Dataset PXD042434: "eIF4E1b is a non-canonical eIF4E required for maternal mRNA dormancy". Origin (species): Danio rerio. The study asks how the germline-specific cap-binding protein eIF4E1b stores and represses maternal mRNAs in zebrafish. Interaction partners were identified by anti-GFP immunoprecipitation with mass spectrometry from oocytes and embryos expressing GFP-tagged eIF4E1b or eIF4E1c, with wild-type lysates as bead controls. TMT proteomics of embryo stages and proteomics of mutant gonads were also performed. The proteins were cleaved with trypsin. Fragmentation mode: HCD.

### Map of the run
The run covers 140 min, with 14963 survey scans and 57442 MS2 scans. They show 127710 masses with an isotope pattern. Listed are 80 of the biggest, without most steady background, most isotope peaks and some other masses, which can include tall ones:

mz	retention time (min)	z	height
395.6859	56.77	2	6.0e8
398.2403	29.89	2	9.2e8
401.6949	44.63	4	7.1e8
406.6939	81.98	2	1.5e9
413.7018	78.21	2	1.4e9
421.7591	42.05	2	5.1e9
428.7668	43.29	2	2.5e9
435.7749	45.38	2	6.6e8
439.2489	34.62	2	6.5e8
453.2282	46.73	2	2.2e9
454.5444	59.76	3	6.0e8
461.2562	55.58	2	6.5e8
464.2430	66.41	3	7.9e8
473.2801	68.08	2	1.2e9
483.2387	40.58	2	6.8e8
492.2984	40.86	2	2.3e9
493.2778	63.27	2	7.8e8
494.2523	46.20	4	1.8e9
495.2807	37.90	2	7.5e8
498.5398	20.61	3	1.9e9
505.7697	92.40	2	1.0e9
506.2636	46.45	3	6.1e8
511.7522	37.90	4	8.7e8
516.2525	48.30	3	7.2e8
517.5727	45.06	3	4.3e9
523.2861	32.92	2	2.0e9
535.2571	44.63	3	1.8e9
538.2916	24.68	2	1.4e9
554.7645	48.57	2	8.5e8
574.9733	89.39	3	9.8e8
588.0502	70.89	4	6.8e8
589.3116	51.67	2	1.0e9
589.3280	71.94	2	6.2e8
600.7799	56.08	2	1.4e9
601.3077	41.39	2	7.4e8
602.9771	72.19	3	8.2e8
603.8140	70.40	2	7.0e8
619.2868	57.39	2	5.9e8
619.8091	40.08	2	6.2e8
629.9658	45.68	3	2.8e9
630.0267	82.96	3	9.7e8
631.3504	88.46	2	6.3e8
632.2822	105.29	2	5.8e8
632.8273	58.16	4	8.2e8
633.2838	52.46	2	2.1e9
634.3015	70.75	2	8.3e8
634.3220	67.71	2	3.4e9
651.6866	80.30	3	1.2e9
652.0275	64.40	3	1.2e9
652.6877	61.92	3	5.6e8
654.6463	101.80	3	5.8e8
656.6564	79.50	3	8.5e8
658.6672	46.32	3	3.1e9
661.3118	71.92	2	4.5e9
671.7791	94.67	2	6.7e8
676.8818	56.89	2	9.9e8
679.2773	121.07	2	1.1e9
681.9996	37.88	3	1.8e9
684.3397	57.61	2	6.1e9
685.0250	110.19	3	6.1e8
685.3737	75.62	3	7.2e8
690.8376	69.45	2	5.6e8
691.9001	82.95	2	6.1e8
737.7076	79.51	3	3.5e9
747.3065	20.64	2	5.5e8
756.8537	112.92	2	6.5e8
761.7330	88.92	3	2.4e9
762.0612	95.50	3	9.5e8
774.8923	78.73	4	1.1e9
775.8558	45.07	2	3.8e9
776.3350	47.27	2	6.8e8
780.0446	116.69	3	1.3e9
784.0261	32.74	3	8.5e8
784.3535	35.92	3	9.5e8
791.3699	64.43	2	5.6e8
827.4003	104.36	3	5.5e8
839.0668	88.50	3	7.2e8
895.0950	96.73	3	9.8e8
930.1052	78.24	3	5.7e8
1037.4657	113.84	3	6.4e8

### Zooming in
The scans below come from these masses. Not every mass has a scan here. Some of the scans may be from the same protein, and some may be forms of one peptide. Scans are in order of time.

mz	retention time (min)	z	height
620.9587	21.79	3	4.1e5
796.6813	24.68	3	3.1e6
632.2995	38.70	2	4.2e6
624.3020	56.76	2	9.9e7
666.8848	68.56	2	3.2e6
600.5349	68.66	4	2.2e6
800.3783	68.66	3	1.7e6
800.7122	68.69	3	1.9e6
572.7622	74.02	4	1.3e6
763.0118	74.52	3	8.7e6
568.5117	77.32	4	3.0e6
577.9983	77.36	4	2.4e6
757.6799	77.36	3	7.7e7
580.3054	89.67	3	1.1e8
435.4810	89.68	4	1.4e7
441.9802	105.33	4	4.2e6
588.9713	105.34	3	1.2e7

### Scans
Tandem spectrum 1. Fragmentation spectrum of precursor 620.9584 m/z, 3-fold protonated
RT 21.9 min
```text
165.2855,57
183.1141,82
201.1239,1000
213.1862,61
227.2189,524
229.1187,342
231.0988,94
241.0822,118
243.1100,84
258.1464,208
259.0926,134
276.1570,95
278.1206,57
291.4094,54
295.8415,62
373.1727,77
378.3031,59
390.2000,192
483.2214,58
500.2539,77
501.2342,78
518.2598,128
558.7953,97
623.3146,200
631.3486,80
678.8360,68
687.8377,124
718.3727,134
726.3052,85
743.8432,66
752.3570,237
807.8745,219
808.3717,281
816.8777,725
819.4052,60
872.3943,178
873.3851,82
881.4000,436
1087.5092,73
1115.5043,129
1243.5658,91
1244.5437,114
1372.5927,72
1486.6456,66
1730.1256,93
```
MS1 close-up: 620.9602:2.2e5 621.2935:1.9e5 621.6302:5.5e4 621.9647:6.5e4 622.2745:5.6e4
Marked peaks: 201.1239 = a2, 229.1187 = b2, 231.0988 = internal EE-CO, 241.0822 = internal EE-H2O, 243.1100 = internal NQ, 258.1464 = y2-H2O, 259.0926 = internal EE, 276.1570 = y2, 373.1727 = y3-NH3, 390.2000 = y3, 500.2539 = y4-H2O, 501.2342 = y4-NH3, 518.2598 = y4, 558.7953 = y9++, 623.3146 = y10++, 631.3486 = y5, 678.8360 = y11-H2O++, 687.8377 = y11++, 718.3727 = y6, 743.8432 = y12-NH3++, 752.3570 = y12++, 807.8745 = y13-H2O++, 808.3717 = y13-NH3++, 816.8777 = y13++, 872.3943 = y14-H2O++, 881.4000 = y14++
Match: VEEEEERNQSLQNEK
Confidence: confident, 99%
Next best: none close

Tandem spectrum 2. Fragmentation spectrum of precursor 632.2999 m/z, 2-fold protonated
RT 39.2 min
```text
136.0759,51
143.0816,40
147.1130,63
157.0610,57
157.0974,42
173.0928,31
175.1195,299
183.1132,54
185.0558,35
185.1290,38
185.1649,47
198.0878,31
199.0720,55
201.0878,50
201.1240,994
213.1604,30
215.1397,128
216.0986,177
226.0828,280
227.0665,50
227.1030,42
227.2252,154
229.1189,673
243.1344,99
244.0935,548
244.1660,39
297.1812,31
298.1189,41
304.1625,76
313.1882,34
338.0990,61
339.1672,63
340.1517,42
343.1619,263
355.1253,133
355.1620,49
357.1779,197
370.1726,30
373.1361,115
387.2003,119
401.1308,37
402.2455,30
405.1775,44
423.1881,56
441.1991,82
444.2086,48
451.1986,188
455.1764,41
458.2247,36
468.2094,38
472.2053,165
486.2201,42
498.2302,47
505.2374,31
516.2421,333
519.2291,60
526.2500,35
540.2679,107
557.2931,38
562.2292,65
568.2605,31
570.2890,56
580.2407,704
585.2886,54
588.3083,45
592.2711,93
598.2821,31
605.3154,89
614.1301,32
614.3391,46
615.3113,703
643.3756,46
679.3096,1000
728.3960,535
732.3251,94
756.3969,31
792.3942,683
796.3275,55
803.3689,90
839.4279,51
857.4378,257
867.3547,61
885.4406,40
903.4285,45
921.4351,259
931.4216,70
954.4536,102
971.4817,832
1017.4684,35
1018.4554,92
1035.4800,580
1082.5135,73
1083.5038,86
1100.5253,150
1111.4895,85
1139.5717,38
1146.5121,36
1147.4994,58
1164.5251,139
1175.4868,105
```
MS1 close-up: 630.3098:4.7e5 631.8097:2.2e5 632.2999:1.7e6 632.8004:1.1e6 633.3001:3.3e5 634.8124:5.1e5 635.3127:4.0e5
Marked peaks: 175.1195 = y1, 185.1649 = internal LV-CO, 201.1240 = a2, 213.1604 = internal LV, 215.1397 = internal EL-CO, 216.0986 = internal EN-CO, 226.0828 = internal EN-H2O, 229.1189 = b2, 243.1344 = internal EL, 244.0935 = internal EN, 304.1625 = y2, 339.1672 = internal NEL-H2O, 343.1619 = b3, 355.1253 = internal ENE-H2O, 357.1779 = internal NEL, 373.1361 = internal ENE, 387.2003 = y3-CH4SO, 444.2086 = a4, 451.1986 = y3, 455.1764 = b4-NH3, 472.2053 = b4, 486.2201 = internal ENEL, 516.2421 = y4-CH4SO, 557.2931 = a5, 562.2292 = y4-H2O, 568.2605 = b5-NH3, 580.2407 = y4, 585.2886 = b5, 615.3113 = y5-CH4SO, 679.3096 = y5, 728.3960 = y6-CH4SO, 792.3942 = y6, 857.4378 = y7-CH4SO, 903.4285 = y7-H2O, 921.4351 = y7, 971.4817 = y8-CH4SO, 1017.4684 = y8-H2O, 1018.4554 = y8-NH3, 1035.4800 = y8, 1100.5253 = y9-CH4SO, 1146.5121 = y9-H2O, 1147.4994 = y9-NH3, 1164.5251 = y9
Match: VENELVEM(ox)ER
Confidence: confident, 99%
Next best: none close

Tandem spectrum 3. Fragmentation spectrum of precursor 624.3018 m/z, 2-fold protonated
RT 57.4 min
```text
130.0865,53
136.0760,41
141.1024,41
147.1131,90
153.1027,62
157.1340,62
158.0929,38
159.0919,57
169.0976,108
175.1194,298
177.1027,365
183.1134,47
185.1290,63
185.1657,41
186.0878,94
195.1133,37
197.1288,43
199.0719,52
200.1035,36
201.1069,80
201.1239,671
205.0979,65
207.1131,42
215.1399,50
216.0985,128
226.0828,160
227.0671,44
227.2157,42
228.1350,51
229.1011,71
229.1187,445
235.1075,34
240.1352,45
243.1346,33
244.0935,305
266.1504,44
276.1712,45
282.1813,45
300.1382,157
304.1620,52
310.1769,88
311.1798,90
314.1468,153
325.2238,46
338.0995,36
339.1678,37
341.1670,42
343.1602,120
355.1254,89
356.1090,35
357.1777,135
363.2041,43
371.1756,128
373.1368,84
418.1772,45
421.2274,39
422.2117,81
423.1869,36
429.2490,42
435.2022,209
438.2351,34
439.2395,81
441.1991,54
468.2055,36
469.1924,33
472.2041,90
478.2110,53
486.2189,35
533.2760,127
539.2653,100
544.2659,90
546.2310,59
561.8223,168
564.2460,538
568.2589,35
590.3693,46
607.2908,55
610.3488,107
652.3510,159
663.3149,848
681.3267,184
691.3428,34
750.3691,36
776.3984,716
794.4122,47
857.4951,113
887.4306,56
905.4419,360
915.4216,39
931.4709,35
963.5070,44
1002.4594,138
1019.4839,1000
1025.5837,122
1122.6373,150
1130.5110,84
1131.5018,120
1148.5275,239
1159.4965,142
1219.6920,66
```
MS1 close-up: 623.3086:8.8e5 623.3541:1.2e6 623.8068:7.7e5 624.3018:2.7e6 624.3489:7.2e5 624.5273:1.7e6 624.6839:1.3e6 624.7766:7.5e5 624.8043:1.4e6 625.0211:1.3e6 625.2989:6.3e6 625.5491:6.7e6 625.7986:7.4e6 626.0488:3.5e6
Against scan 2, the neutral mass is about 16.00 Da lighter. The peaks in common include that scan's b2, b3, b4, y1 and y2. Shifted by that mass: scan 2's y3 to 435.2022, y4 to 564.2460, y5 to 663.3149, y6 to 776.3984, y7 to 905.4419.
Marked peaks: 158.0929 = y1-NH3, 175.1194 = y1, 201.1239 = a2, 215.1399 = internal EL-CO, 216.0985 = internal EN-CO, 226.0828 = internal EN-H2O, 229.1187 = b2, 243.1346 = internal EL, 244.0935 = internal EN, 304.1620 = y2, 339.1678 = internal NEL-H2O, 343.1602 = b3, 355.1254 = internal ENE-H2O, 357.1777 = internal NEL, 373.1368 = internal ENE, 418.1772 = y3-NH3, 435.2022 = y3, 472.2041 = b4, 486.2189 = internal ENEL, 546.2310 = y4-H2O, 564.2460 = y4, 568.2589 = b5-NH3, 663.3149 = y5, 776.3984 = y6, 887.4306 = y7-H2O, 905.4419 = y7, 1002.4594 = y8-NH3, 1019.4839 = y8, 1130.5110 = y9-H2O, 1131.5018 = y9-NH3, 1148.5275 = y9
Match: VENELVEMER
Confidence: confident, 99%
Next best: none close

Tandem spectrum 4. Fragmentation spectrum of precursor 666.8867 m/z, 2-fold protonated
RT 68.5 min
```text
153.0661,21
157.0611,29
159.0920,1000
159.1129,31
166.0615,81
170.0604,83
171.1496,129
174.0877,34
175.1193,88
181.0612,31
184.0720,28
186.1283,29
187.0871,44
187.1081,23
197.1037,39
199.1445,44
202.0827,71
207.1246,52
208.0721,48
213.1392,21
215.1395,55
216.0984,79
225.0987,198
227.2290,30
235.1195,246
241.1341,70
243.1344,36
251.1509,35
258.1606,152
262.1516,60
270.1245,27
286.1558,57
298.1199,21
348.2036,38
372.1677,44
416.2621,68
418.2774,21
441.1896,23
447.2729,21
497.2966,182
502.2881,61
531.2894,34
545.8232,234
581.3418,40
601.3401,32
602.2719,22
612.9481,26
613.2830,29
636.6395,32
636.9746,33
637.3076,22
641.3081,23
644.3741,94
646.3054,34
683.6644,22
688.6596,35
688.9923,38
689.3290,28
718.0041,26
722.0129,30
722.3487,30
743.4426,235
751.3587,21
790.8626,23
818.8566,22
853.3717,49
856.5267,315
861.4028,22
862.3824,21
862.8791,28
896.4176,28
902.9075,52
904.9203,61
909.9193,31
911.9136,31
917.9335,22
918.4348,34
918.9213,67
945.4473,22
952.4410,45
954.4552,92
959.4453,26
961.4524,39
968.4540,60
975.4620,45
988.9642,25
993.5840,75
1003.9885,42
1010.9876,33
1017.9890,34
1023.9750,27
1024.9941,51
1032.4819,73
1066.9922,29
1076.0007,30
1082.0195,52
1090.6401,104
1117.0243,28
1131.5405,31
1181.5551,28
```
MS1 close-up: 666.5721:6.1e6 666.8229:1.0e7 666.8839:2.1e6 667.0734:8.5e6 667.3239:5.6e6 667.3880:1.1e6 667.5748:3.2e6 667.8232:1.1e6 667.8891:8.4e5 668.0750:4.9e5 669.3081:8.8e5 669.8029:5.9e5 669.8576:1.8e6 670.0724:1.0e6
Marked peaks: 175.1193 = y1, 215.1395 = a2, 243.1344 = b2, 348.2036 = internal PHL, 416.2621 = y3, 447.2729 = internal PHLV, 497.2966 = y8++, 531.2894 = y4, 545.8232 = y9++, 601.3401 = y10-H2O++, 644.3741 = y5, 743.4426 = y6, 856.5267 = y7, 993.5840 = y8, 1090.6401 = y9
Match: LEPHLVLDQLR
Confidence: confident, 99%
Next best: none close

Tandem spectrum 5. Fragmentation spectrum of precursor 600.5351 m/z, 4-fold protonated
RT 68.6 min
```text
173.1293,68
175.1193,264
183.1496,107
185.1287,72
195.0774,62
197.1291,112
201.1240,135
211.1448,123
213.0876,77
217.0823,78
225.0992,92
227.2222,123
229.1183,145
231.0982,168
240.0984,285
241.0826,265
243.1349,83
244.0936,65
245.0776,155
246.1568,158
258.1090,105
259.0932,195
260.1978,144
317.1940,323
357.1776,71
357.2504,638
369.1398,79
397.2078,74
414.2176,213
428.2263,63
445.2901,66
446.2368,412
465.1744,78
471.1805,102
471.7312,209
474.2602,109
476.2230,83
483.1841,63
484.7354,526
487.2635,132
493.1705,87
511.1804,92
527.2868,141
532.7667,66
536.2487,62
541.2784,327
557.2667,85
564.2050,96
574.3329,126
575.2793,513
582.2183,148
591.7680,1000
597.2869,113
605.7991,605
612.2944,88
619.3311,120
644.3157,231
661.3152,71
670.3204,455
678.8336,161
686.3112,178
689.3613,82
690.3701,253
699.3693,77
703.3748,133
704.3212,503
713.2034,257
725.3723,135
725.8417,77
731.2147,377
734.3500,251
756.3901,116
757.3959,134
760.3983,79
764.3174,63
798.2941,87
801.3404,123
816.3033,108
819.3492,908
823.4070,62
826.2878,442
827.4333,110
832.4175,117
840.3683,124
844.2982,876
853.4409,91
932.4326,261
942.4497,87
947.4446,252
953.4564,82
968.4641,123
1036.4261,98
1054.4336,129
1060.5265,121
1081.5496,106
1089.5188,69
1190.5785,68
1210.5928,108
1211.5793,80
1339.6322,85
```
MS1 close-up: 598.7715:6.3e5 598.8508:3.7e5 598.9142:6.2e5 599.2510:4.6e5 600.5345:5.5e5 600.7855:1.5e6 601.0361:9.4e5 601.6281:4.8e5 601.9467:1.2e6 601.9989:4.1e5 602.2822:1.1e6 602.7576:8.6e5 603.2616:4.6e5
Marked peaks: 175.1193 = y1, 229.1183 = b4-H2O++, 246.1568 = y2, 317.1940 = y3, 357.1776 = internal IQD, 428.2263 = y4-H2O, 446.2368 = y4, 476.2230 = b8-NH3++, 484.7354 = b8++, 532.7667 = b9-NH3++, 541.2784 = b9++, 557.2667 = y5-H2O, 575.2793 = y5, 597.2869 = b10-NH3++, 605.7991 = b10++, 612.2944 = b5, 661.3152 = b11-H2O++, 670.3204 = b11++, 686.3112 = y6-H2O, 704.3212 = y6, 725.3723 = b6, 725.8417 = b12-NH3++, 734.3500 = b12++, 801.3404 = y7-H2O, 819.3492 = y7, 853.4409 = b7, 932.4326 = y8, 968.4641 = b8, 1081.5496 = b9, 1210.5928 = b10, 1339.6322 = b11
Match: KMQSHIQDLEEQLDEEEAAR
Confidence: confident, 99%
Next best: none close

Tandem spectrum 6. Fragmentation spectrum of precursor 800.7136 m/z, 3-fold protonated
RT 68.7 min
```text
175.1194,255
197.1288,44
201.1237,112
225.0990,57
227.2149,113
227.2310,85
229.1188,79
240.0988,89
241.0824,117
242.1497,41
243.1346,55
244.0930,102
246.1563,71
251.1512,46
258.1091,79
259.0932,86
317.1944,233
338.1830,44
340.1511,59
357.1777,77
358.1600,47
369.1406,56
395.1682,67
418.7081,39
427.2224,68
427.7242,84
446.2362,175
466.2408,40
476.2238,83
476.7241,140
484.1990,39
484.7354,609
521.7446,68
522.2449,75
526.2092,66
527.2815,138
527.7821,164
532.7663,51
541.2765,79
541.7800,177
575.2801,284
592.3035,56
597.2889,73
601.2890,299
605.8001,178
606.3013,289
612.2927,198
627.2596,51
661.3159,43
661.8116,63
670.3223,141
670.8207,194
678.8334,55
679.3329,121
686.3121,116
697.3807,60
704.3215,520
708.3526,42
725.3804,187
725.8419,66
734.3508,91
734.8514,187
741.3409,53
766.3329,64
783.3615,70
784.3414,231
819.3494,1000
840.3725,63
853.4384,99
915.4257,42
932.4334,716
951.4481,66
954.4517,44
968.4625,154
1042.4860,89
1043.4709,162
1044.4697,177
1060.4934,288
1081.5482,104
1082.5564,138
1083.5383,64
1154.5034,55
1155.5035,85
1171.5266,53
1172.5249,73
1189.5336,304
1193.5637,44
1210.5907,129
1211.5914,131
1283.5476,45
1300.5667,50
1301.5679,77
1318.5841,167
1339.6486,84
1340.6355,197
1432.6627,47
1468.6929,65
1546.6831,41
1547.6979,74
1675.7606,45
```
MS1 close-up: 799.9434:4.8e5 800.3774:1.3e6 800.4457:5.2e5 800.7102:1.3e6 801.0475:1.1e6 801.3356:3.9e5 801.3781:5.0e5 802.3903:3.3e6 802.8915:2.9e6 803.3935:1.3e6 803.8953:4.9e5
Marked peaks: 175.1194 = y1, 225.0990 = internal SH, 229.1188 = b4-H2O++, 240.0988 = internal EQ-H2O, 241.0824 = internal EE-H2O, 242.1497 = internal IQ, 243.1346 = internal LE, 244.0930 = internal QD, 246.1563 = y2, 251.1512 = internal HI, 258.1091 = internal EQ, 259.0932 = internal EE, 317.1944 = y3, 338.1830 = internal SHI, 340.1511 = internal DLE-H2O, 357.1777 = internal IQD, 358.1600 = internal DLE, 418.7081 = b7-NH3++, 427.2224 = b7++, 427.7242 = b7++ 13C, 446.2362 = y4, 466.2408 = internal QSHI, 476.2238 = b8-NH3++, 476.7241 = b8-NH3++ 13C, 484.1990 = internal MQSH, 484.7354 = b8++, 521.7446 = y9-H2O++, 522.2449 = y9-H2O++ 13C, 532.7663 = b9-NH3++, 541.2765 = b9++, 541.7800 = b9++ 13C, 575.2801 = y5, 597.2889 = b10-NH3++, 605.8001 = b10++, 606.3013 = b10++ 13C, 612.2927 = b5, 661.3159 = b11-H2O++, 661.8116 = b11-NH3++, 670.3223 = b11++, 670.8207 = b11++ 13C, 686.3121 = y6-H2O, 697.3807 = a6, 704.3215 = y6, 708.3526 = b6-NH3, 725.3804 = b6, 725.8419 = b12-NH3++, 734.3508 = b12++, 734.8514 = b12++ 13C, 819.3494 = y7, 853.4384 = b7, 932.4334 = y8, 968.4625 = b8, 1042.4860 = y9-H2O, 1043.4709 = y9-NH3, 1044.4697 = y9-NH3 13C, 1060.4934 = y9, 1081.5482 = b9, 1082.5564 = b9 13C, 1171.5266 = y10-H2O, 1172.5249 = y10-H2O 13C, 1189.5336 = y10, 1193.5637 = b10-NH3, 1210.5907 = b10, 1211.5914 = b10 13C, 1300.5667 = y11-H2O, 1301.5679 = y11-H2O 13C, 1318.5841 = y11, 1546.6831 = y13, 1547.6979 = y13 13C
Match: KMQSHIQDLEEQLDEEEAAR via the M+1 peak
Confidence: confident, 99%
Next best: none close

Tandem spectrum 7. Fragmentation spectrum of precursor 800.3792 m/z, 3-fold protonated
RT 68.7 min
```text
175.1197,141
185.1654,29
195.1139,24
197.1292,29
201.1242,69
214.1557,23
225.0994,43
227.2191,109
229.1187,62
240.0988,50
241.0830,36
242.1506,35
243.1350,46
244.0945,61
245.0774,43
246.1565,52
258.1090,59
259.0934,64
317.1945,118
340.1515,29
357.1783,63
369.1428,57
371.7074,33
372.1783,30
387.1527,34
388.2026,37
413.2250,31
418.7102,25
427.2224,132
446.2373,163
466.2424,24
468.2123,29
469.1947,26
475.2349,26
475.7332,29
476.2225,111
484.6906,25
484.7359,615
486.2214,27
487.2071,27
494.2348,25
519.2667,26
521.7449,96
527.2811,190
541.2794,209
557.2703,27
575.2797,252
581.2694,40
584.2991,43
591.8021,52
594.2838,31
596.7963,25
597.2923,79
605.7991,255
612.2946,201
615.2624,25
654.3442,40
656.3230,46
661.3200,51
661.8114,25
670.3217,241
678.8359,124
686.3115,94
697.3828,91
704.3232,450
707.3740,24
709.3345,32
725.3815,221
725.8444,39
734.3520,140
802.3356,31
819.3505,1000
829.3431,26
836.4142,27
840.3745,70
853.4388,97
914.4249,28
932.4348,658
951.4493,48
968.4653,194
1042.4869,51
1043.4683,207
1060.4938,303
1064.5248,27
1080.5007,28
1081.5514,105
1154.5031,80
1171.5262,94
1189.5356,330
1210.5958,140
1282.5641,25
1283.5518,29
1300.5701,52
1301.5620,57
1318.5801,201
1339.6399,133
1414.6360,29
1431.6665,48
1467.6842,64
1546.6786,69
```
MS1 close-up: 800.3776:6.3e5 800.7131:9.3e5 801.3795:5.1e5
The same neutral mass as scan 5, at another charge and at about the same time. Recurring here: that scan's y1, y2, y3, y4, y5, y6, y7 and y8.
Marked peaks: 175.1197 = y1, 214.1557 = internal IQ-CO, 225.0994 = internal SH, 229.1187 = b4-H2O++, 240.0988 = internal EQ-H2O, 241.0830 = internal EE-H2O, 242.1506 = internal IQ, 243.1350 = internal LE, 244.0945 = internal QD, 245.0774 = internal DE, 246.1565 = y2, 258.1090 = internal EQ, 259.0934 = internal EE, 317.1945 = y3, 357.1783 = internal IQD, 369.1428 = internal EEQ-H2O, 372.1783 = internal LEE, 387.1527 = internal EEQ, 388.2026 = b3, 418.7102 = b7-NH3++, 427.2224 = b7++, 446.2373 = y4, 466.2424 = internal QSHI, 475.2349 = b4, 475.7332 = b8-H2O++, 476.2225 = b8-NH3++, 484.7359 = b8++, 486.2214 = internal QDLE, 487.2071 = internal DLEE, 494.2348 = internal HIQD, 521.7449 = y9-H2O++, 541.2794 = b9++, 557.2703 = y5-H2O, 575.2797 = y5, 584.2991 = a5, 594.2838 = b5-H2O, 596.7963 = b10-H2O++, 597.2923 = b10-NH3++, 605.7991 = b10++, 612.2946 = b5, 661.3200 = b11-H2O++, 661.8114 = b11-NH3++, 670.3217 = b11++, 686.3115 = y6-H2O, 697.3828 = a6, 704.3232 = y6, 707.3740 = b6-H2O, 725.3815 = b6, 725.8444 = b12-NH3++, 734.3520 = b12++, 819.3505 = y7, 836.4142 = b7-NH3, 853.4388 = b7, 914.4249 = y8-H2O, 932.4348 = y8, 968.4653 = b8, 1042.4869 = y9-H2O, 1043.4683 = y9-NH3, 1060.4938 = y9, 1064.5248 = b9-NH3, 1081.5514 = b9, 1171.5262 = y10-H2O, 1189.5356 = y10, 1210.5958 = b10, 1300.5701 = y11-H2O, 1301.5620 = y11-NH3, 1318.5801 = y11, 1339.6399 = b11, 1414.6360 = y12-NH3, 1431.6665 = y12, 1467.6842 = b12, 1546.6786 = y13
Match: KMQSHIQDLEEQLDEEEAAR
Confidence: confident, 99%
Next best: none close

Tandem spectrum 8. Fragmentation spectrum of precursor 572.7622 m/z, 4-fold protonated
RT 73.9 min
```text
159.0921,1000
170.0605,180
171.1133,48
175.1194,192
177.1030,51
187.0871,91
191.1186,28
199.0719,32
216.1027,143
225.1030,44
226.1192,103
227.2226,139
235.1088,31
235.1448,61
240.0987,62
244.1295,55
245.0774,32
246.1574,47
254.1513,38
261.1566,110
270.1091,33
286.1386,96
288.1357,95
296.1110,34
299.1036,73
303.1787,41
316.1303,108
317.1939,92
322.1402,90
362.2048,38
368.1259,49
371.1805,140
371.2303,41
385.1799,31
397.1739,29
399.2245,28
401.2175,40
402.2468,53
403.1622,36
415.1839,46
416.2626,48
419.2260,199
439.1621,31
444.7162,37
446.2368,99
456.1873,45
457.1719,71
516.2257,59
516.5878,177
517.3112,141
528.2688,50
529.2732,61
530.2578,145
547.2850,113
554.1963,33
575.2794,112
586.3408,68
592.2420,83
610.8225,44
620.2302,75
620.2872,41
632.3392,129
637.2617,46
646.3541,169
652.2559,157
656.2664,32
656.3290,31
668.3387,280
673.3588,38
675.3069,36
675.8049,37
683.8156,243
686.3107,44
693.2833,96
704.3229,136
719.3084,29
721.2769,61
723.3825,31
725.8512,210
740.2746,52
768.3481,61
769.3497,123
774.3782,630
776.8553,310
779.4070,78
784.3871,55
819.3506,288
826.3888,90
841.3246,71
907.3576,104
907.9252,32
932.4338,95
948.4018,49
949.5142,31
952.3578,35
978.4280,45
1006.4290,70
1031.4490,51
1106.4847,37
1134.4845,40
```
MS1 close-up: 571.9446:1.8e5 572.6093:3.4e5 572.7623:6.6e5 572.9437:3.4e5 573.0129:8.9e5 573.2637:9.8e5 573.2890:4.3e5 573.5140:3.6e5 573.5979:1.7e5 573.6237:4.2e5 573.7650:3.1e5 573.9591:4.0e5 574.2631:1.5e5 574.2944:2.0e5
Marked peaks: 175.1194 = y1, 246.1574 = y2, 317.1939 = y3, 446.2368 = y4, 575.2794 = y5, 686.3107 = y6-H2O, 704.3229 = y6, 819.3506 = y7, 932.4338 = y8
Match: M(ox)QSHIQDLEEQLDEEEAAR via the M+1 peak
Confidence: fairly confident, 90%
Next best: none close

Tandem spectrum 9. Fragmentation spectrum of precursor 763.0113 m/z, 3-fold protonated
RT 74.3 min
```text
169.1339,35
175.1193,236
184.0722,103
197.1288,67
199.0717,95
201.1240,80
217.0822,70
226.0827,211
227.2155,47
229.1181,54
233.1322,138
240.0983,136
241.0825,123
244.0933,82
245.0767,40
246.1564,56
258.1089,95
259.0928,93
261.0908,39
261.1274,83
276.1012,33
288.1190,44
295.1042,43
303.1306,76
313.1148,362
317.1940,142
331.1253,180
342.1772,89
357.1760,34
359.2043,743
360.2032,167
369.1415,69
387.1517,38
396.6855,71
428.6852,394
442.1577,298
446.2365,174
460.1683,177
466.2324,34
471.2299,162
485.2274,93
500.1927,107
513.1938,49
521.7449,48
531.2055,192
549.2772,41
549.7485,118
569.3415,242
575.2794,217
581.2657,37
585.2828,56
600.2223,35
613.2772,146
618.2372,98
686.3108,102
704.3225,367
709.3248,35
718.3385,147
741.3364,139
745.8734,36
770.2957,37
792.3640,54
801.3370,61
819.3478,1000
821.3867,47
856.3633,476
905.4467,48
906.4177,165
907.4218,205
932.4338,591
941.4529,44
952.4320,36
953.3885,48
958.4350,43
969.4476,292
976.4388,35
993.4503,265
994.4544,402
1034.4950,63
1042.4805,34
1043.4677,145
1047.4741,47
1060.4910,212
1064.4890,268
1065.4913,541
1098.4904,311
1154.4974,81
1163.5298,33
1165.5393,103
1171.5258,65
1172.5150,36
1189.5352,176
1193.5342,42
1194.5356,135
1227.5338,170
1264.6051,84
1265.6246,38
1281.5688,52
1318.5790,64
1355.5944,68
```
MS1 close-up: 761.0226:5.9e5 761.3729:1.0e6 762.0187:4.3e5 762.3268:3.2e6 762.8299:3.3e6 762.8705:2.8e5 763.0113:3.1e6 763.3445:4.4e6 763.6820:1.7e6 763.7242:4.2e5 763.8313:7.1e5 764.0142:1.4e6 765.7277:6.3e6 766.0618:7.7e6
Against scan 5, this peptide measures about 112.10 Da lighter. Recurring here: scan 5's y1, y2, y3, y4, y5, y6, y7 and y8. Shifted by that mass, divided by the ion's charge: that scan's b5 to 500.1927 (b4 here), b6 to 613.2772 (b5 here), b7 to 741.3364 (b6 here), b8 to 856.3633 (b7 here), b8++ to 428.6852 (b7++ here).
Marked peaks: 175.1193 = y1, 201.1240 = internal DL-CO, 217.0822 = internal DE-CO, 229.1181 = internal DL, 240.0983 = internal EQ-H2O, 241.0825 = internal EE-H2O, 244.0933 = internal QD, 245.0767 = internal DE, 246.1564 = y2, 258.1089 = internal EQ, 259.0928 = internal EE, 276.1012 = b2, 317.1940 = y3, 357.1760 = internal IQD, 369.1415 = internal EEQ-H2O, 387.1517 = internal EEQ, 428.6852 = b7++, 446.2365 = y4, 485.2274 = b8++, 500.1927 = b4, 521.7449 = y9-H2O++, 549.2772 = b5-CH4SO, 549.7485 = b9++, 575.2794 = y5, 585.2828 = a5, 613.2772 = b5, 686.3108 = y6-H2O, 704.3225 = y6, 741.3364 = b6, 792.3640 = b7-CH4SO, 801.3370 = y7-H2O, 819.3478 = y7, 856.3633 = b7, 905.4467 = b8-CH4SO, 932.4338 = y8, 941.4529 = a8, 969.4476 = b8, 1034.4950 = b9-CH4SO, 1042.4805 = y9-H2O, 1043.4677 = y9-NH3, 1060.4910 = y9, 1098.4904 = b9, 1163.5298 = b10-CH4SO, 1171.5258 = y10-H2O, 1172.5150 = y10-NH3, 1189.5352 = y10, 1227.5338 = b10, 1318.5790 = y11, 1355.5944 = b11
Match: M(ox)QSHIQDLEEQLDEEEAAR
Confidence: confident, 99%
Next best: none close

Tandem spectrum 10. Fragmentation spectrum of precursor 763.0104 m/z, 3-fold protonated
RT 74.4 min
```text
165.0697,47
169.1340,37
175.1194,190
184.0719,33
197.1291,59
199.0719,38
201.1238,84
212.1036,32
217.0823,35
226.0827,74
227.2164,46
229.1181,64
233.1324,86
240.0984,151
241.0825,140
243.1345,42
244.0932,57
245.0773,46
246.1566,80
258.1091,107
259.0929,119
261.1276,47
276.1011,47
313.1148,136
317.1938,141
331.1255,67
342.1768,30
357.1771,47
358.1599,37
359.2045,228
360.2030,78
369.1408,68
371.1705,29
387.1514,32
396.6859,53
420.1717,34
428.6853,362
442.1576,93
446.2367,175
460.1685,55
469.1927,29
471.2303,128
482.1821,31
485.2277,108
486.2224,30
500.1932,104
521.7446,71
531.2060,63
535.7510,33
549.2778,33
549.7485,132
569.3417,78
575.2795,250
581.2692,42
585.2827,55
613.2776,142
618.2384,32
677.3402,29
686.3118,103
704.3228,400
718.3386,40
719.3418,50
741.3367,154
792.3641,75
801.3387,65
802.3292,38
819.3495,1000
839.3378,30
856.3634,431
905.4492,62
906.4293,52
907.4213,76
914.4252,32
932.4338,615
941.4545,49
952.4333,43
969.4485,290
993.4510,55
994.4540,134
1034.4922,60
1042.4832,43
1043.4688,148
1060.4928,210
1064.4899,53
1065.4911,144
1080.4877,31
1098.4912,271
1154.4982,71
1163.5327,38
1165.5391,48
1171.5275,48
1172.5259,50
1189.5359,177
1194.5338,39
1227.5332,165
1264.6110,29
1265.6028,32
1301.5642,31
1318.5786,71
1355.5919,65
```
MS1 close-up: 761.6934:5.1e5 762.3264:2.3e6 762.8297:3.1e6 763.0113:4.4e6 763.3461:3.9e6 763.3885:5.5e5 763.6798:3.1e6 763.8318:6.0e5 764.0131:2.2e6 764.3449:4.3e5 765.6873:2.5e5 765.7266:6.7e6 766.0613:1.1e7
The same precursor as scan 9 and at about the same time. Recurring here: scan 9's y4, y5, y6, y7, y8, y9, y10 and y11.
Marked peaks: 175.1194 = y1, 201.1238 = internal DL-CO, 212.1036 = b2-CH4SO, 217.0823 = internal DE-CO, 229.1181 = internal DL, 240.0984 = internal EQ-H2O, 241.0825 = internal EE-H2O, 243.1345 = internal LE, 244.0932 = internal QD, 245.0773 = internal DE, 246.1566 = y2, 258.1091 = internal EQ, 259.0929 = internal EE, 276.1011 = b2, 317.1938 = y3, 357.1771 = internal IQD, 358.1599 = internal DLE, 369.1408 = internal EEQ-H2O, 371.1705 = b6++, 387.1514 = internal EEQ, 420.1717 = b7-NH3++, 428.6853 = b7++, 446.2367 = y4, 482.1821 = b4-H2O, 485.2277 = b8++, 486.2224 = internal QDLE, 500.1932 = b4, 521.7446 = y9-H2O++, 549.2778 = b5-CH4SO, 549.7485 = b9++, 575.2795 = y5, 585.2827 = a5, 613.2776 = b5, 677.3402 = b6-CH4SO, 686.3118 = y6-H2O, 704.3228 = y6, 741.3367 = b6, 792.3641 = b7-CH4SO, 801.3387 = y7-H2O, 802.3292 = y7-NH3, 819.3495 = y7, 839.3378 = b7-NH3, 856.3634 = b7, 905.4492 = b8-CH4SO, 914.4252 = y8-H2O, 932.4338 = y8, 941.4545 = a8, 969.4485 = b8, 1034.4922 = b9-CH4SO, 1042.4832 = y9-H2O, 1043.4688 = y9-NH3, 1060.4928 = y9, 1080.4877 = b9-H2O, 1098.4912 = b9, 1163.5327 = b10-CH4SO, 1171.5275 = y10-H2O, 1172.5259 = y10-H2O 13C, 1189.5359 = y10, 1227.5332 = b10, 1318.5786 = y11, 1355.5919 = b11
Match: M(ox)QSHIQDLEEQLDEEEAAR
Confidence: confident, 99%
Next best: none close

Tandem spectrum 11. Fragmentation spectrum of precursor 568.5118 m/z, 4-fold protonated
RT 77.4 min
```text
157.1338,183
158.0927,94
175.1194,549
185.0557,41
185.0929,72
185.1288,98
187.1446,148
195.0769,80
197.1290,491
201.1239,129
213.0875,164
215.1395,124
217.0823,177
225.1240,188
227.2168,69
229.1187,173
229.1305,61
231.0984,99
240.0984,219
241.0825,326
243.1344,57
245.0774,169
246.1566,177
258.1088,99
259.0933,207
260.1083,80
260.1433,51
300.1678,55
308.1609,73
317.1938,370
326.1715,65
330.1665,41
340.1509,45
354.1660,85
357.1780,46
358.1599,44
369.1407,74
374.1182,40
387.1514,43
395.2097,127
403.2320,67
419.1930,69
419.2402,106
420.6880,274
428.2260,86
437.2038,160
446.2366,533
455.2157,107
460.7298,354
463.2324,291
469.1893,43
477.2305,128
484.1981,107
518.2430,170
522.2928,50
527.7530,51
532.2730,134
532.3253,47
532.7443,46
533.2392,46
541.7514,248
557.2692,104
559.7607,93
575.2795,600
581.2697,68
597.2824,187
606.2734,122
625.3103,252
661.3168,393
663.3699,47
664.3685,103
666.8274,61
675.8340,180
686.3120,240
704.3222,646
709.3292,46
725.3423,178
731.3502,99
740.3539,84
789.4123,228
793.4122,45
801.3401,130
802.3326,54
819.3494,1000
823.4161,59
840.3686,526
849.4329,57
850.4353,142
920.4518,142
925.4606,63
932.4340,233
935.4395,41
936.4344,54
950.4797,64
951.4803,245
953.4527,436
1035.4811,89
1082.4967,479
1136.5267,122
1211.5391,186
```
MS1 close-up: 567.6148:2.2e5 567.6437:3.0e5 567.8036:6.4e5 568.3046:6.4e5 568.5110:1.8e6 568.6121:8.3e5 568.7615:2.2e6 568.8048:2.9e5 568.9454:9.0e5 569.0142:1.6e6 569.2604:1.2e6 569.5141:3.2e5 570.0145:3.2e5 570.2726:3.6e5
Against scan 10, the neutral mass is about 15.99 Da lighter. The peaks in common include that scan's y1, y2, y3, y4, y5, y6, y7 and y8. Shifted by that mass: that scan's b2 to 260.1083, b4 to 484.1981, b5 to 597.2824, b6 to 725.3423, b7 to 840.3686.
Marked peaks: 158.0927 = y1-NH3, 175.1194 = y1, 201.1239 = internal DL-CO, 215.1395 = internal LE-CO, 217.0823 = internal DE-CO, 225.1240 = internal LE-H2O, 229.1187 = internal DL, 229.1305 = y2-NH3, 231.0984 = internal EE-CO, 240.0984 = internal EQ-H2O, 241.0825 = internal EE-H2O, 243.1344 = internal LE, 245.0774 = internal DE, 246.1566 = y2, 258.1088 = internal EQ, 259.0933 = internal EE, 260.1083 = b2, 300.1678 = y3-NH3, 317.1938 = y3, 340.1509 = internal DLE-H2O, 354.1660 = b6-H2O++, 357.1780 = internal IQD, 358.1599 = internal DLE, 369.1407 = internal EEQ-H2O, 374.1182 = internal DEE, 387.1514 = internal EEQ, 420.6880 = b7++, 428.2260 = y4-H2O, 446.2366 = y4, 477.2305 = b8++, 484.1981 = b4, 532.7443 = b9-H2O++, 533.2392 = b9-NH3++, 541.7514 = b9++, 557.2692 = y5-H2O, 575.2795 = y5, 597.2824 = b5, 606.2734 = b10++, 686.3120 = y6-H2O, 704.3222 = y6, 725.3423 = b6, 801.3401 = y7-H2O, 819.3494 = y7, 840.3686 = b7, 925.4606 = a8, 932.4340 = y8, 935.4395 = b8-H2O, 936.4344 = b8-NH3, 953.4527 = b8, 1082.4967 = b9, 1211.5391 = b10
Match: MQSHIQDLEEQLDEEEAAR
Confidence: confident, 99%
Next best: none close

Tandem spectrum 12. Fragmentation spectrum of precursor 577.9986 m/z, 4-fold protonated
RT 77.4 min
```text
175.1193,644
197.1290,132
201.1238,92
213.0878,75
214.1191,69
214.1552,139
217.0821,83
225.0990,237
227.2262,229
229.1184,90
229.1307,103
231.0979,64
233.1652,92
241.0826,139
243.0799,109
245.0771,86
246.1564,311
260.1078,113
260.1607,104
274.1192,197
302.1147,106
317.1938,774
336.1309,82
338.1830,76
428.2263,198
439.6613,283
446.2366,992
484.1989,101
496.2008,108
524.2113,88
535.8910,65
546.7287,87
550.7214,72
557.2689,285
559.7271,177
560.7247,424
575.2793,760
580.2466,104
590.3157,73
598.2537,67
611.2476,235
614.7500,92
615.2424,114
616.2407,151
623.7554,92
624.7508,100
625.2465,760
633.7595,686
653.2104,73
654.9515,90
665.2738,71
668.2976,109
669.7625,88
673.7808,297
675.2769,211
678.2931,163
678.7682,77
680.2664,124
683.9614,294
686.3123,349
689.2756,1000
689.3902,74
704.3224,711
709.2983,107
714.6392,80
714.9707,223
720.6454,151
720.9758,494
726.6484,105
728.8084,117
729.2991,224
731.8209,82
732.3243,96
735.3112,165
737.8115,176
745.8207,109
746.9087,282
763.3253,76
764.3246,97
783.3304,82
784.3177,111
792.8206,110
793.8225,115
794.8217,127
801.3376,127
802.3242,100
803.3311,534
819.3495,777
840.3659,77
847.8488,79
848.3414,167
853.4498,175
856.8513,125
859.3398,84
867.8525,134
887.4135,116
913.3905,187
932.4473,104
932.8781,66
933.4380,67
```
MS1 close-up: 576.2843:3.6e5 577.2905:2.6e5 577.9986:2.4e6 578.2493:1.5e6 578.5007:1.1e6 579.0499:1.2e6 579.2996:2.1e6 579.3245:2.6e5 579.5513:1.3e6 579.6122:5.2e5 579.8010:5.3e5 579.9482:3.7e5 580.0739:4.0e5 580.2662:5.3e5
Against scan 11, this peptide measures about 37.95 Da heavier. The peaks in common include scan 11's b7, y1, y2, y3, y4, y5, y6 and y7. Shifted by that mass, divided by the ion's charge: scan 11's b10++ to 625.2465.
Marked peaks: 175.1193 = y1, 201.1238 = internal DL-CO, 217.0821 = internal DE-CO, 225.0990 = internal SH, 229.1184 = internal DL, 229.1307 = y2-NH3, 243.0799 = b2-NH3, 245.0771 = internal DE, 246.1564 = y2, 260.1078 = b2, 317.1938 = y3, 338.1830 = internal SHI, 428.2263 = y4-H2O, 446.2366 = y4, 484.1989 = b4, 557.2689 = y5-H2O, 575.2793 = y5, 616.2407 = b10-H2O++, 625.2465 = b10++, 654.9515 = y16+++, 669.7625 = y11-H2O++, 678.7682 = y11++, 680.2664 = b11-H2O++, 683.9614 = y17+++, 686.3123 = y6-H2O, 689.2756 = b11++, 704.3224 = y6, 726.6484 = y18+++, 735.3112 = y12++, 745.8207 = b12++, 792.8206 = y13++, 794.8217 = b13-NH3++, 801.3376 = y7-H2O, 802.3242 = y7-NH3, 803.3311 = b13++, 819.3495 = y7, 840.3659 = b7, 847.8488 = y14-H2O++, 848.3414 = y14-NH3++, 856.8513 = y14++, 859.3398 = b14-NH3++, 867.8525 = b14++, 913.3905 = y15++
Match: MQSHIQDLEEQLDEEEAAR and a calcium ion in place of two protons (+37.947 Da), position not fixed by the fragments
Confidence: fairly confident, 90%
Next best: none close

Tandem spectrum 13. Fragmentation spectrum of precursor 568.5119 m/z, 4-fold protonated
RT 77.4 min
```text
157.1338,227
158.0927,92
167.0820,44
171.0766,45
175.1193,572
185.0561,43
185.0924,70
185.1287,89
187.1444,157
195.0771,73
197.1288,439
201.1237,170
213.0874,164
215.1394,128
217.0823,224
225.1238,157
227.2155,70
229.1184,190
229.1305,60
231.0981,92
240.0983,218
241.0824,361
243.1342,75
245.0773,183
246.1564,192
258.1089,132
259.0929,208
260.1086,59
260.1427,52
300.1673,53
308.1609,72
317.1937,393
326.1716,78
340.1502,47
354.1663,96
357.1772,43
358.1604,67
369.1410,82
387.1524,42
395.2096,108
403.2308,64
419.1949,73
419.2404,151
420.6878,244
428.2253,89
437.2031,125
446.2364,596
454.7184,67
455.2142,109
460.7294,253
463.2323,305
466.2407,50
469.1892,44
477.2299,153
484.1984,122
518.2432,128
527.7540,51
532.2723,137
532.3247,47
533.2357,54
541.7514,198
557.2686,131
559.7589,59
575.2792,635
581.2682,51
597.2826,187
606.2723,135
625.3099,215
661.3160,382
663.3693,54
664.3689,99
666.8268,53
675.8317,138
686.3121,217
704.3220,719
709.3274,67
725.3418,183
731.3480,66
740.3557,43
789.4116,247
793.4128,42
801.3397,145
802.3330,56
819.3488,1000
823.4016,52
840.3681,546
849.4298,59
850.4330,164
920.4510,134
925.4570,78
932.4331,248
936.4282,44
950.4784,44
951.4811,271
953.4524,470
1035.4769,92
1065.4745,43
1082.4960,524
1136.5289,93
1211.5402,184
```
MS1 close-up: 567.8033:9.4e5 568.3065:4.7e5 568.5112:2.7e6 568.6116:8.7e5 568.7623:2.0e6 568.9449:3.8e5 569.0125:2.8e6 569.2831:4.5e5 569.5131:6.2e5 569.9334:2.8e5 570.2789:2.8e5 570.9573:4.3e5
Same precursor as scan 11 and at about the same time. Shared peaks include scan 11's y1, y2, y3, y4, y5, y6, y7 and y8.
Marked peaks: 158.0927 = y1-NH3, 175.1193 = y1, 201.1237 = internal DL-CO, 215.1394 = internal LE-CO, 217.0823 = internal DE-CO, 225.1238 = internal LE-H2O, 229.1184 = internal DL, 229.1305 = y2-NH3, 231.0981 = internal EE-CO, 240.0983 = internal EQ-H2O, 241.0824 = internal EE-H2O, 243.1342 = internal LE, 245.0773 = internal DE, 246.1564 = y2, 258.1089 = internal EQ, 259.0929 = internal EE, 260.1086 = b2, 300.1673 = y3-NH3, 317.1937 = y3, 340.1502 = internal DLE-H2O, 354.1663 = b6-H2O++, 357.1772 = internal IQD, 358.1604 = internal DLE, 369.1410 = internal EEQ-H2O, 387.1524 = internal EEQ, 420.6878 = b7++, 428.2253 = y4-H2O, 446.2364 = y4, 466.2407 = internal QSHI, 477.2299 = b8++, 484.1984 = b4, 533.2357 = b9-NH3++, 541.7514 = b9++, 557.2686 = y5-H2O, 575.2792 = y5, 597.2826 = b5, 606.2723 = b10++, 686.3121 = y6-H2O, 704.3220 = y6, 725.3418 = b6, 801.3397 = y7-H2O, 819.3488 = y7, 840.3681 = b7, 925.4570 = a8, 932.4331 = y8, 936.4282 = b8-NH3, 953.4524 = b8, 1065.4745 = b9-NH3, 1082.4960 = b9, 1211.5402 = b10
Match: MQSHIQDLEEQLDEEEAAR
Confidence: confident, 99%
Next best: none close

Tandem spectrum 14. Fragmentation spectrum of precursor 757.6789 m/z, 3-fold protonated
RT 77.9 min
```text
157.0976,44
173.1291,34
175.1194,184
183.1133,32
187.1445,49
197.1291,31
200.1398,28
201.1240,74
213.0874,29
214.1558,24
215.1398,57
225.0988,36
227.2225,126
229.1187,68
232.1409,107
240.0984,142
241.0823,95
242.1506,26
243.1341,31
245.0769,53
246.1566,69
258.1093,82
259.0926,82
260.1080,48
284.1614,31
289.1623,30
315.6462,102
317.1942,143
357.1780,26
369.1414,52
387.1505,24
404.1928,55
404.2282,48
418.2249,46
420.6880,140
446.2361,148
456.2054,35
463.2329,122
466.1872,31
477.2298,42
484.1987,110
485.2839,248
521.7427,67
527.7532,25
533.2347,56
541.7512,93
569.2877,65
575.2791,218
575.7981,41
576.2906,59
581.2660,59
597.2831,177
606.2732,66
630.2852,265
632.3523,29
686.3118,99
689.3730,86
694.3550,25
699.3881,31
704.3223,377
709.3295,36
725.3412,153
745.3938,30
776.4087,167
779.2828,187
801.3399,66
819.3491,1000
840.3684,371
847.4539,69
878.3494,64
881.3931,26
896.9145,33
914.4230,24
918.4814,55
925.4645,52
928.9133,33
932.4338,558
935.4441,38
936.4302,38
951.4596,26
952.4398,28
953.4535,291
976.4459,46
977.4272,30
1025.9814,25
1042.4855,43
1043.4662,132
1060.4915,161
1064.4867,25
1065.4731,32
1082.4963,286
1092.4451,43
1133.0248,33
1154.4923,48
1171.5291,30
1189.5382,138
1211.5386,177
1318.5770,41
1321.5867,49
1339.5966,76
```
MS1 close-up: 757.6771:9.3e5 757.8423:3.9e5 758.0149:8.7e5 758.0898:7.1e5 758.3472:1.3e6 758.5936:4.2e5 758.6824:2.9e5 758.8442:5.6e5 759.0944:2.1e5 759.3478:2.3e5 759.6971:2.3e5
Same neutral mass as scan 11, at another charge and at about the same time. The peaks in common include that scan's y1, y2, y3, y4, y5, y6, y7 and y8.
Marked peaks: 175.1194 = y1, 201.1240 = internal DL-CO, 214.1558 = internal IQ-CO, 215.1398 = internal LE-CO, 225.0988 = internal SH, 229.1187 = internal DL, 240.0984 = internal EQ-H2O, 241.0823 = internal EE-H2O, 242.1506 = internal IQ, 243.1341 = internal LE, 245.0769 = internal DE, 246.1566 = y2, 258.1093 = internal EQ, 259.0926 = internal EE, 260.1080 = b2, 317.1942 = y3, 357.1780 = internal IQD, 369.1414 = internal EEQ-H2O, 387.1505 = internal EEQ, 420.6880 = b7++, 446.2361 = y4, 456.2054 = a4, 466.1872 = b4-H2O, 477.2298 = b8++, 484.1987 = b4, 521.7427 = y9-H2O++, 533.2347 = b9-NH3++, 541.7512 = b9++, 569.2877 = a5, 575.2791 = y5, 597.2831 = b5, 606.2732 = b10++, 686.3118 = y6-H2O, 704.3223 = y6, 725.3412 = b6, 801.3399 = y7-H2O, 819.3491 = y7, 840.3684 = b7, 914.4230 = y8-H2O, 932.4338 = y8, 935.4441 = b8-H2O, 936.4302 = b8-NH3, 953.4535 = b8, 1042.4855 = y9-H2O, 1043.4662 = y9-NH3, 1060.4915 = y9, 1064.4867 = b9-H2O, 1065.4731 = b9-NH3, 1082.4963 = b9, 1171.5291 = y10-H2O, 1189.5382 = y10, 1211.5386 = b10, 1318.5770 = y11, 1321.5867 = b11-H2O, 1339.5966 = b11
Match: MQSHIQDLEEQLDEEEAAR
Confidence: confident, 99%
Next best: none close

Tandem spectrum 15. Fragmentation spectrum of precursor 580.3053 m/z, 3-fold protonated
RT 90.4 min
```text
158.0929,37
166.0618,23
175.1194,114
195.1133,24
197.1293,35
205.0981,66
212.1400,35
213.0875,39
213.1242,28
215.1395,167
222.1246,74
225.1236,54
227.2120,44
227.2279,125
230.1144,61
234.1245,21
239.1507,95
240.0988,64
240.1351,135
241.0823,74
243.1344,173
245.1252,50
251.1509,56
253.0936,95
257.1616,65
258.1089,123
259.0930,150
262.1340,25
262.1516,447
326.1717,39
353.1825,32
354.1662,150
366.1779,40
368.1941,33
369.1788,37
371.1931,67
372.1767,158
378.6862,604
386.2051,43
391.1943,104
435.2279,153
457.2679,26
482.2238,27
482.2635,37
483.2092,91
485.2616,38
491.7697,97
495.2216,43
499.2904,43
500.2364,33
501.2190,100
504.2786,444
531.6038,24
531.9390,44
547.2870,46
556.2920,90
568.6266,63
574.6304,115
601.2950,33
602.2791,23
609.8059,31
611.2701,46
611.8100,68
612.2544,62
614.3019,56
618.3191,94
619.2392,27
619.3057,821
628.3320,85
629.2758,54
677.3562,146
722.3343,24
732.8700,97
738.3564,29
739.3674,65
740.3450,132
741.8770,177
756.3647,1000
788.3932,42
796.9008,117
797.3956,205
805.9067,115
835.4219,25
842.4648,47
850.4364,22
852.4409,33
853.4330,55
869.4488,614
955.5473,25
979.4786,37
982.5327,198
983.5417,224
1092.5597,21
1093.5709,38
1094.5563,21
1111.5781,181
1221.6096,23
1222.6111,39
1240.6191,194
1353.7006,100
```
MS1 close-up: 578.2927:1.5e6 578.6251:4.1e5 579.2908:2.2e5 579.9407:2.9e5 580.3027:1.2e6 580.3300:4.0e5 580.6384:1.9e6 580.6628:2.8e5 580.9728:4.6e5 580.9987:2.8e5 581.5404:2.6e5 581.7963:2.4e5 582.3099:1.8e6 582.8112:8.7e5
Marked peaks: 158.0929 = y1-NH3, 175.1194 = y1, 215.1395 = internal EL-CO, 225.1236 = internal EL-H2O, 230.1144 = internal QE-CO, 239.1507 = b2-H2O, 240.0988 = internal QE-H2O, 240.1351 = b2-NH3, 241.0823 = internal EE-H2O, 243.1344 = internal EL, 245.1252 = y2-NH3, 251.1509 = internal LH, 253.0936 = internal HD, 257.1616 = b2, 258.1089 = internal QE, 259.0930 = internal EE, 262.1516 = y2, 353.1825 = internal QEL-H2O, 354.1662 = internal ELE-H2O, 366.1779 = internal LHD, 368.1941 = b3-H2O, 369.1788 = b3-NH3, 371.1931 = internal QEL, 372.1767 = internal ELE, 378.6862 = y6++, 386.2051 = b3, 391.1943 = y3, 435.2279 = y7++, 482.2635 = b4-NH3, 485.2616 = internal LEEI, 491.7697 = y8++, 495.2216 = internal HDLE, 499.2904 = b4, 500.2364 = internal QELE, 501.2190 = internal ELEE, 504.2786 = y4, 547.2870 = y9-H2O++, 556.2920 = y9++, 574.6304 = precursor-NH3+++, 601.2950 = y5-H2O, 602.2791 = y5-NH3, 609.8059 = b10-NH3++, 611.8100 = y10-H2O++, 618.3191 = b10++, 619.3057 = y5, 628.3320 = b5, 677.3562 = y11++, 732.8700 = y12-H2O++, 738.3564 = y6-H2O, 740.3450 = b6-NH3, 741.8770 = y12++, 756.3647 = y6, 796.9008 = y13-H2O++, 797.3956 = y13-NH3++, 805.9067 = y13++, 852.4409 = b7-H2O, 853.4330 = b7-NH3, 869.4488 = y7, 955.5473 = a8, 982.5327 = y8, 983.5417 = b8, 1093.5709 = y9-H2O, 1094.5563 = y9-NH3, 1111.5781 = y9, 1222.6111 = y10-H2O, 1240.6191 = y10, 1353.7006 = y11
Match: KQELEEILHDLESR
Confidence: confident, 99%
Next best: none close

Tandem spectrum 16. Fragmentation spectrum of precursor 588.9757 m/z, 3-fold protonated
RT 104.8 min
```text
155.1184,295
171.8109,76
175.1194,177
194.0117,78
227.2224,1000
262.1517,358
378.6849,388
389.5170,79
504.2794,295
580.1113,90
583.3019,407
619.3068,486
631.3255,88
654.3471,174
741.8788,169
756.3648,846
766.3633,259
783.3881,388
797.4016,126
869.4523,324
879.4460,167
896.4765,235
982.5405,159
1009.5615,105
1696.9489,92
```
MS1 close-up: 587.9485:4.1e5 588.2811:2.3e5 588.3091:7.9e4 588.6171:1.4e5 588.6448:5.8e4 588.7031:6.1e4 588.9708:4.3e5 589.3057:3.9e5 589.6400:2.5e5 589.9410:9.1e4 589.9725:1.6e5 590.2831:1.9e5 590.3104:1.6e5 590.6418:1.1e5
Relative to scan 15, the neutral mass is about 26.01 Da heavier. Recurring here: that scan's y2, y4, y5, y6, y6++, y7, y8 and y12++. Shifted by that mass, divided by the ion's charge: scan 15's b5 to 654.3471, b8 to 1009.5615, b10++ to 631.3255.
Marked peaks: 155.1184 = b1, 175.1194 = y1, 262.1517 = y2, 378.6849 = y6++, 504.2794 = y4, 583.3019 = precursor-NH3+++, 619.3068 = y5, 631.3255 = b10++, 654.3471 = b5, 741.8788 = y12++, 756.3648 = y6, 766.3633 = b6-NH3, 783.3881 = b6, 797.4016 = y13-NH3++, 869.4523 = y7, 879.4460 = b7-NH3, 896.4765 = b7, 982.5405 = y8, 1009.5615 = b8
Match: (+26)-KQELEEILHDLESR
Confidence: fairly confident, 90%
Next best: none close

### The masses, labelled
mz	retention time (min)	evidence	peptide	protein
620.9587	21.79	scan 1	VEEEEERNQSLQNEK	myh10
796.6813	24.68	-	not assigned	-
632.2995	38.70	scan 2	VENELVEM(ox)ER	myh10
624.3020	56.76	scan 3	VENELVEMER	myh10
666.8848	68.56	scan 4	LEPHLVLDQLR	myh10
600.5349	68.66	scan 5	KMQSHIQDLEEQLDEEEAAR	myh10
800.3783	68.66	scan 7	KMQSHIQDLEEQLDEEEAAR	myh10
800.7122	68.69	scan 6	KMQSHIQDLEEQLDEEEAAR via the M+1 peak	myh10
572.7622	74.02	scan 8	M(ox)QSHIQDLEEQLDEEEAAR via the M+1 peak	myh10
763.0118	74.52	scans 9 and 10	M(ox)QSHIQDLEEQLDEEEAAR	myh10
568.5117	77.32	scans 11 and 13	MQSHIQDLEEQLDEEEAAR	myh10
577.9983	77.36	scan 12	MQSHIQDLEEQLDEEEAAR, carrying a calcium ion in place of two protons (+37.947 Da) at an undetermined site	myh10
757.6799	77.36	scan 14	MQSHIQDLEEQLDEEEAAR	myh10
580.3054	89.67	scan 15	KQELEEILHDLESR	myh10
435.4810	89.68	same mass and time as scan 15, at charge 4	KQELEEILHDLESR	myh10
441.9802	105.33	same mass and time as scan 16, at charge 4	(+26)-KQELEEILHDLESR	myh10
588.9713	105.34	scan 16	(+26)-KQELEEILHDLESR	myh10

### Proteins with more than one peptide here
- Scans 1, 2, 3, 4, 5, 6, 7, 8, 9, 10, 11, 12, 13, 14, 15 and 16: 6 peptides of Myosin-10 isoform X1 (myh10, A0A8M3BA62). These scans cover residues 731-741, 912-921, 958-986 and 988-1007 of its 2014 residues.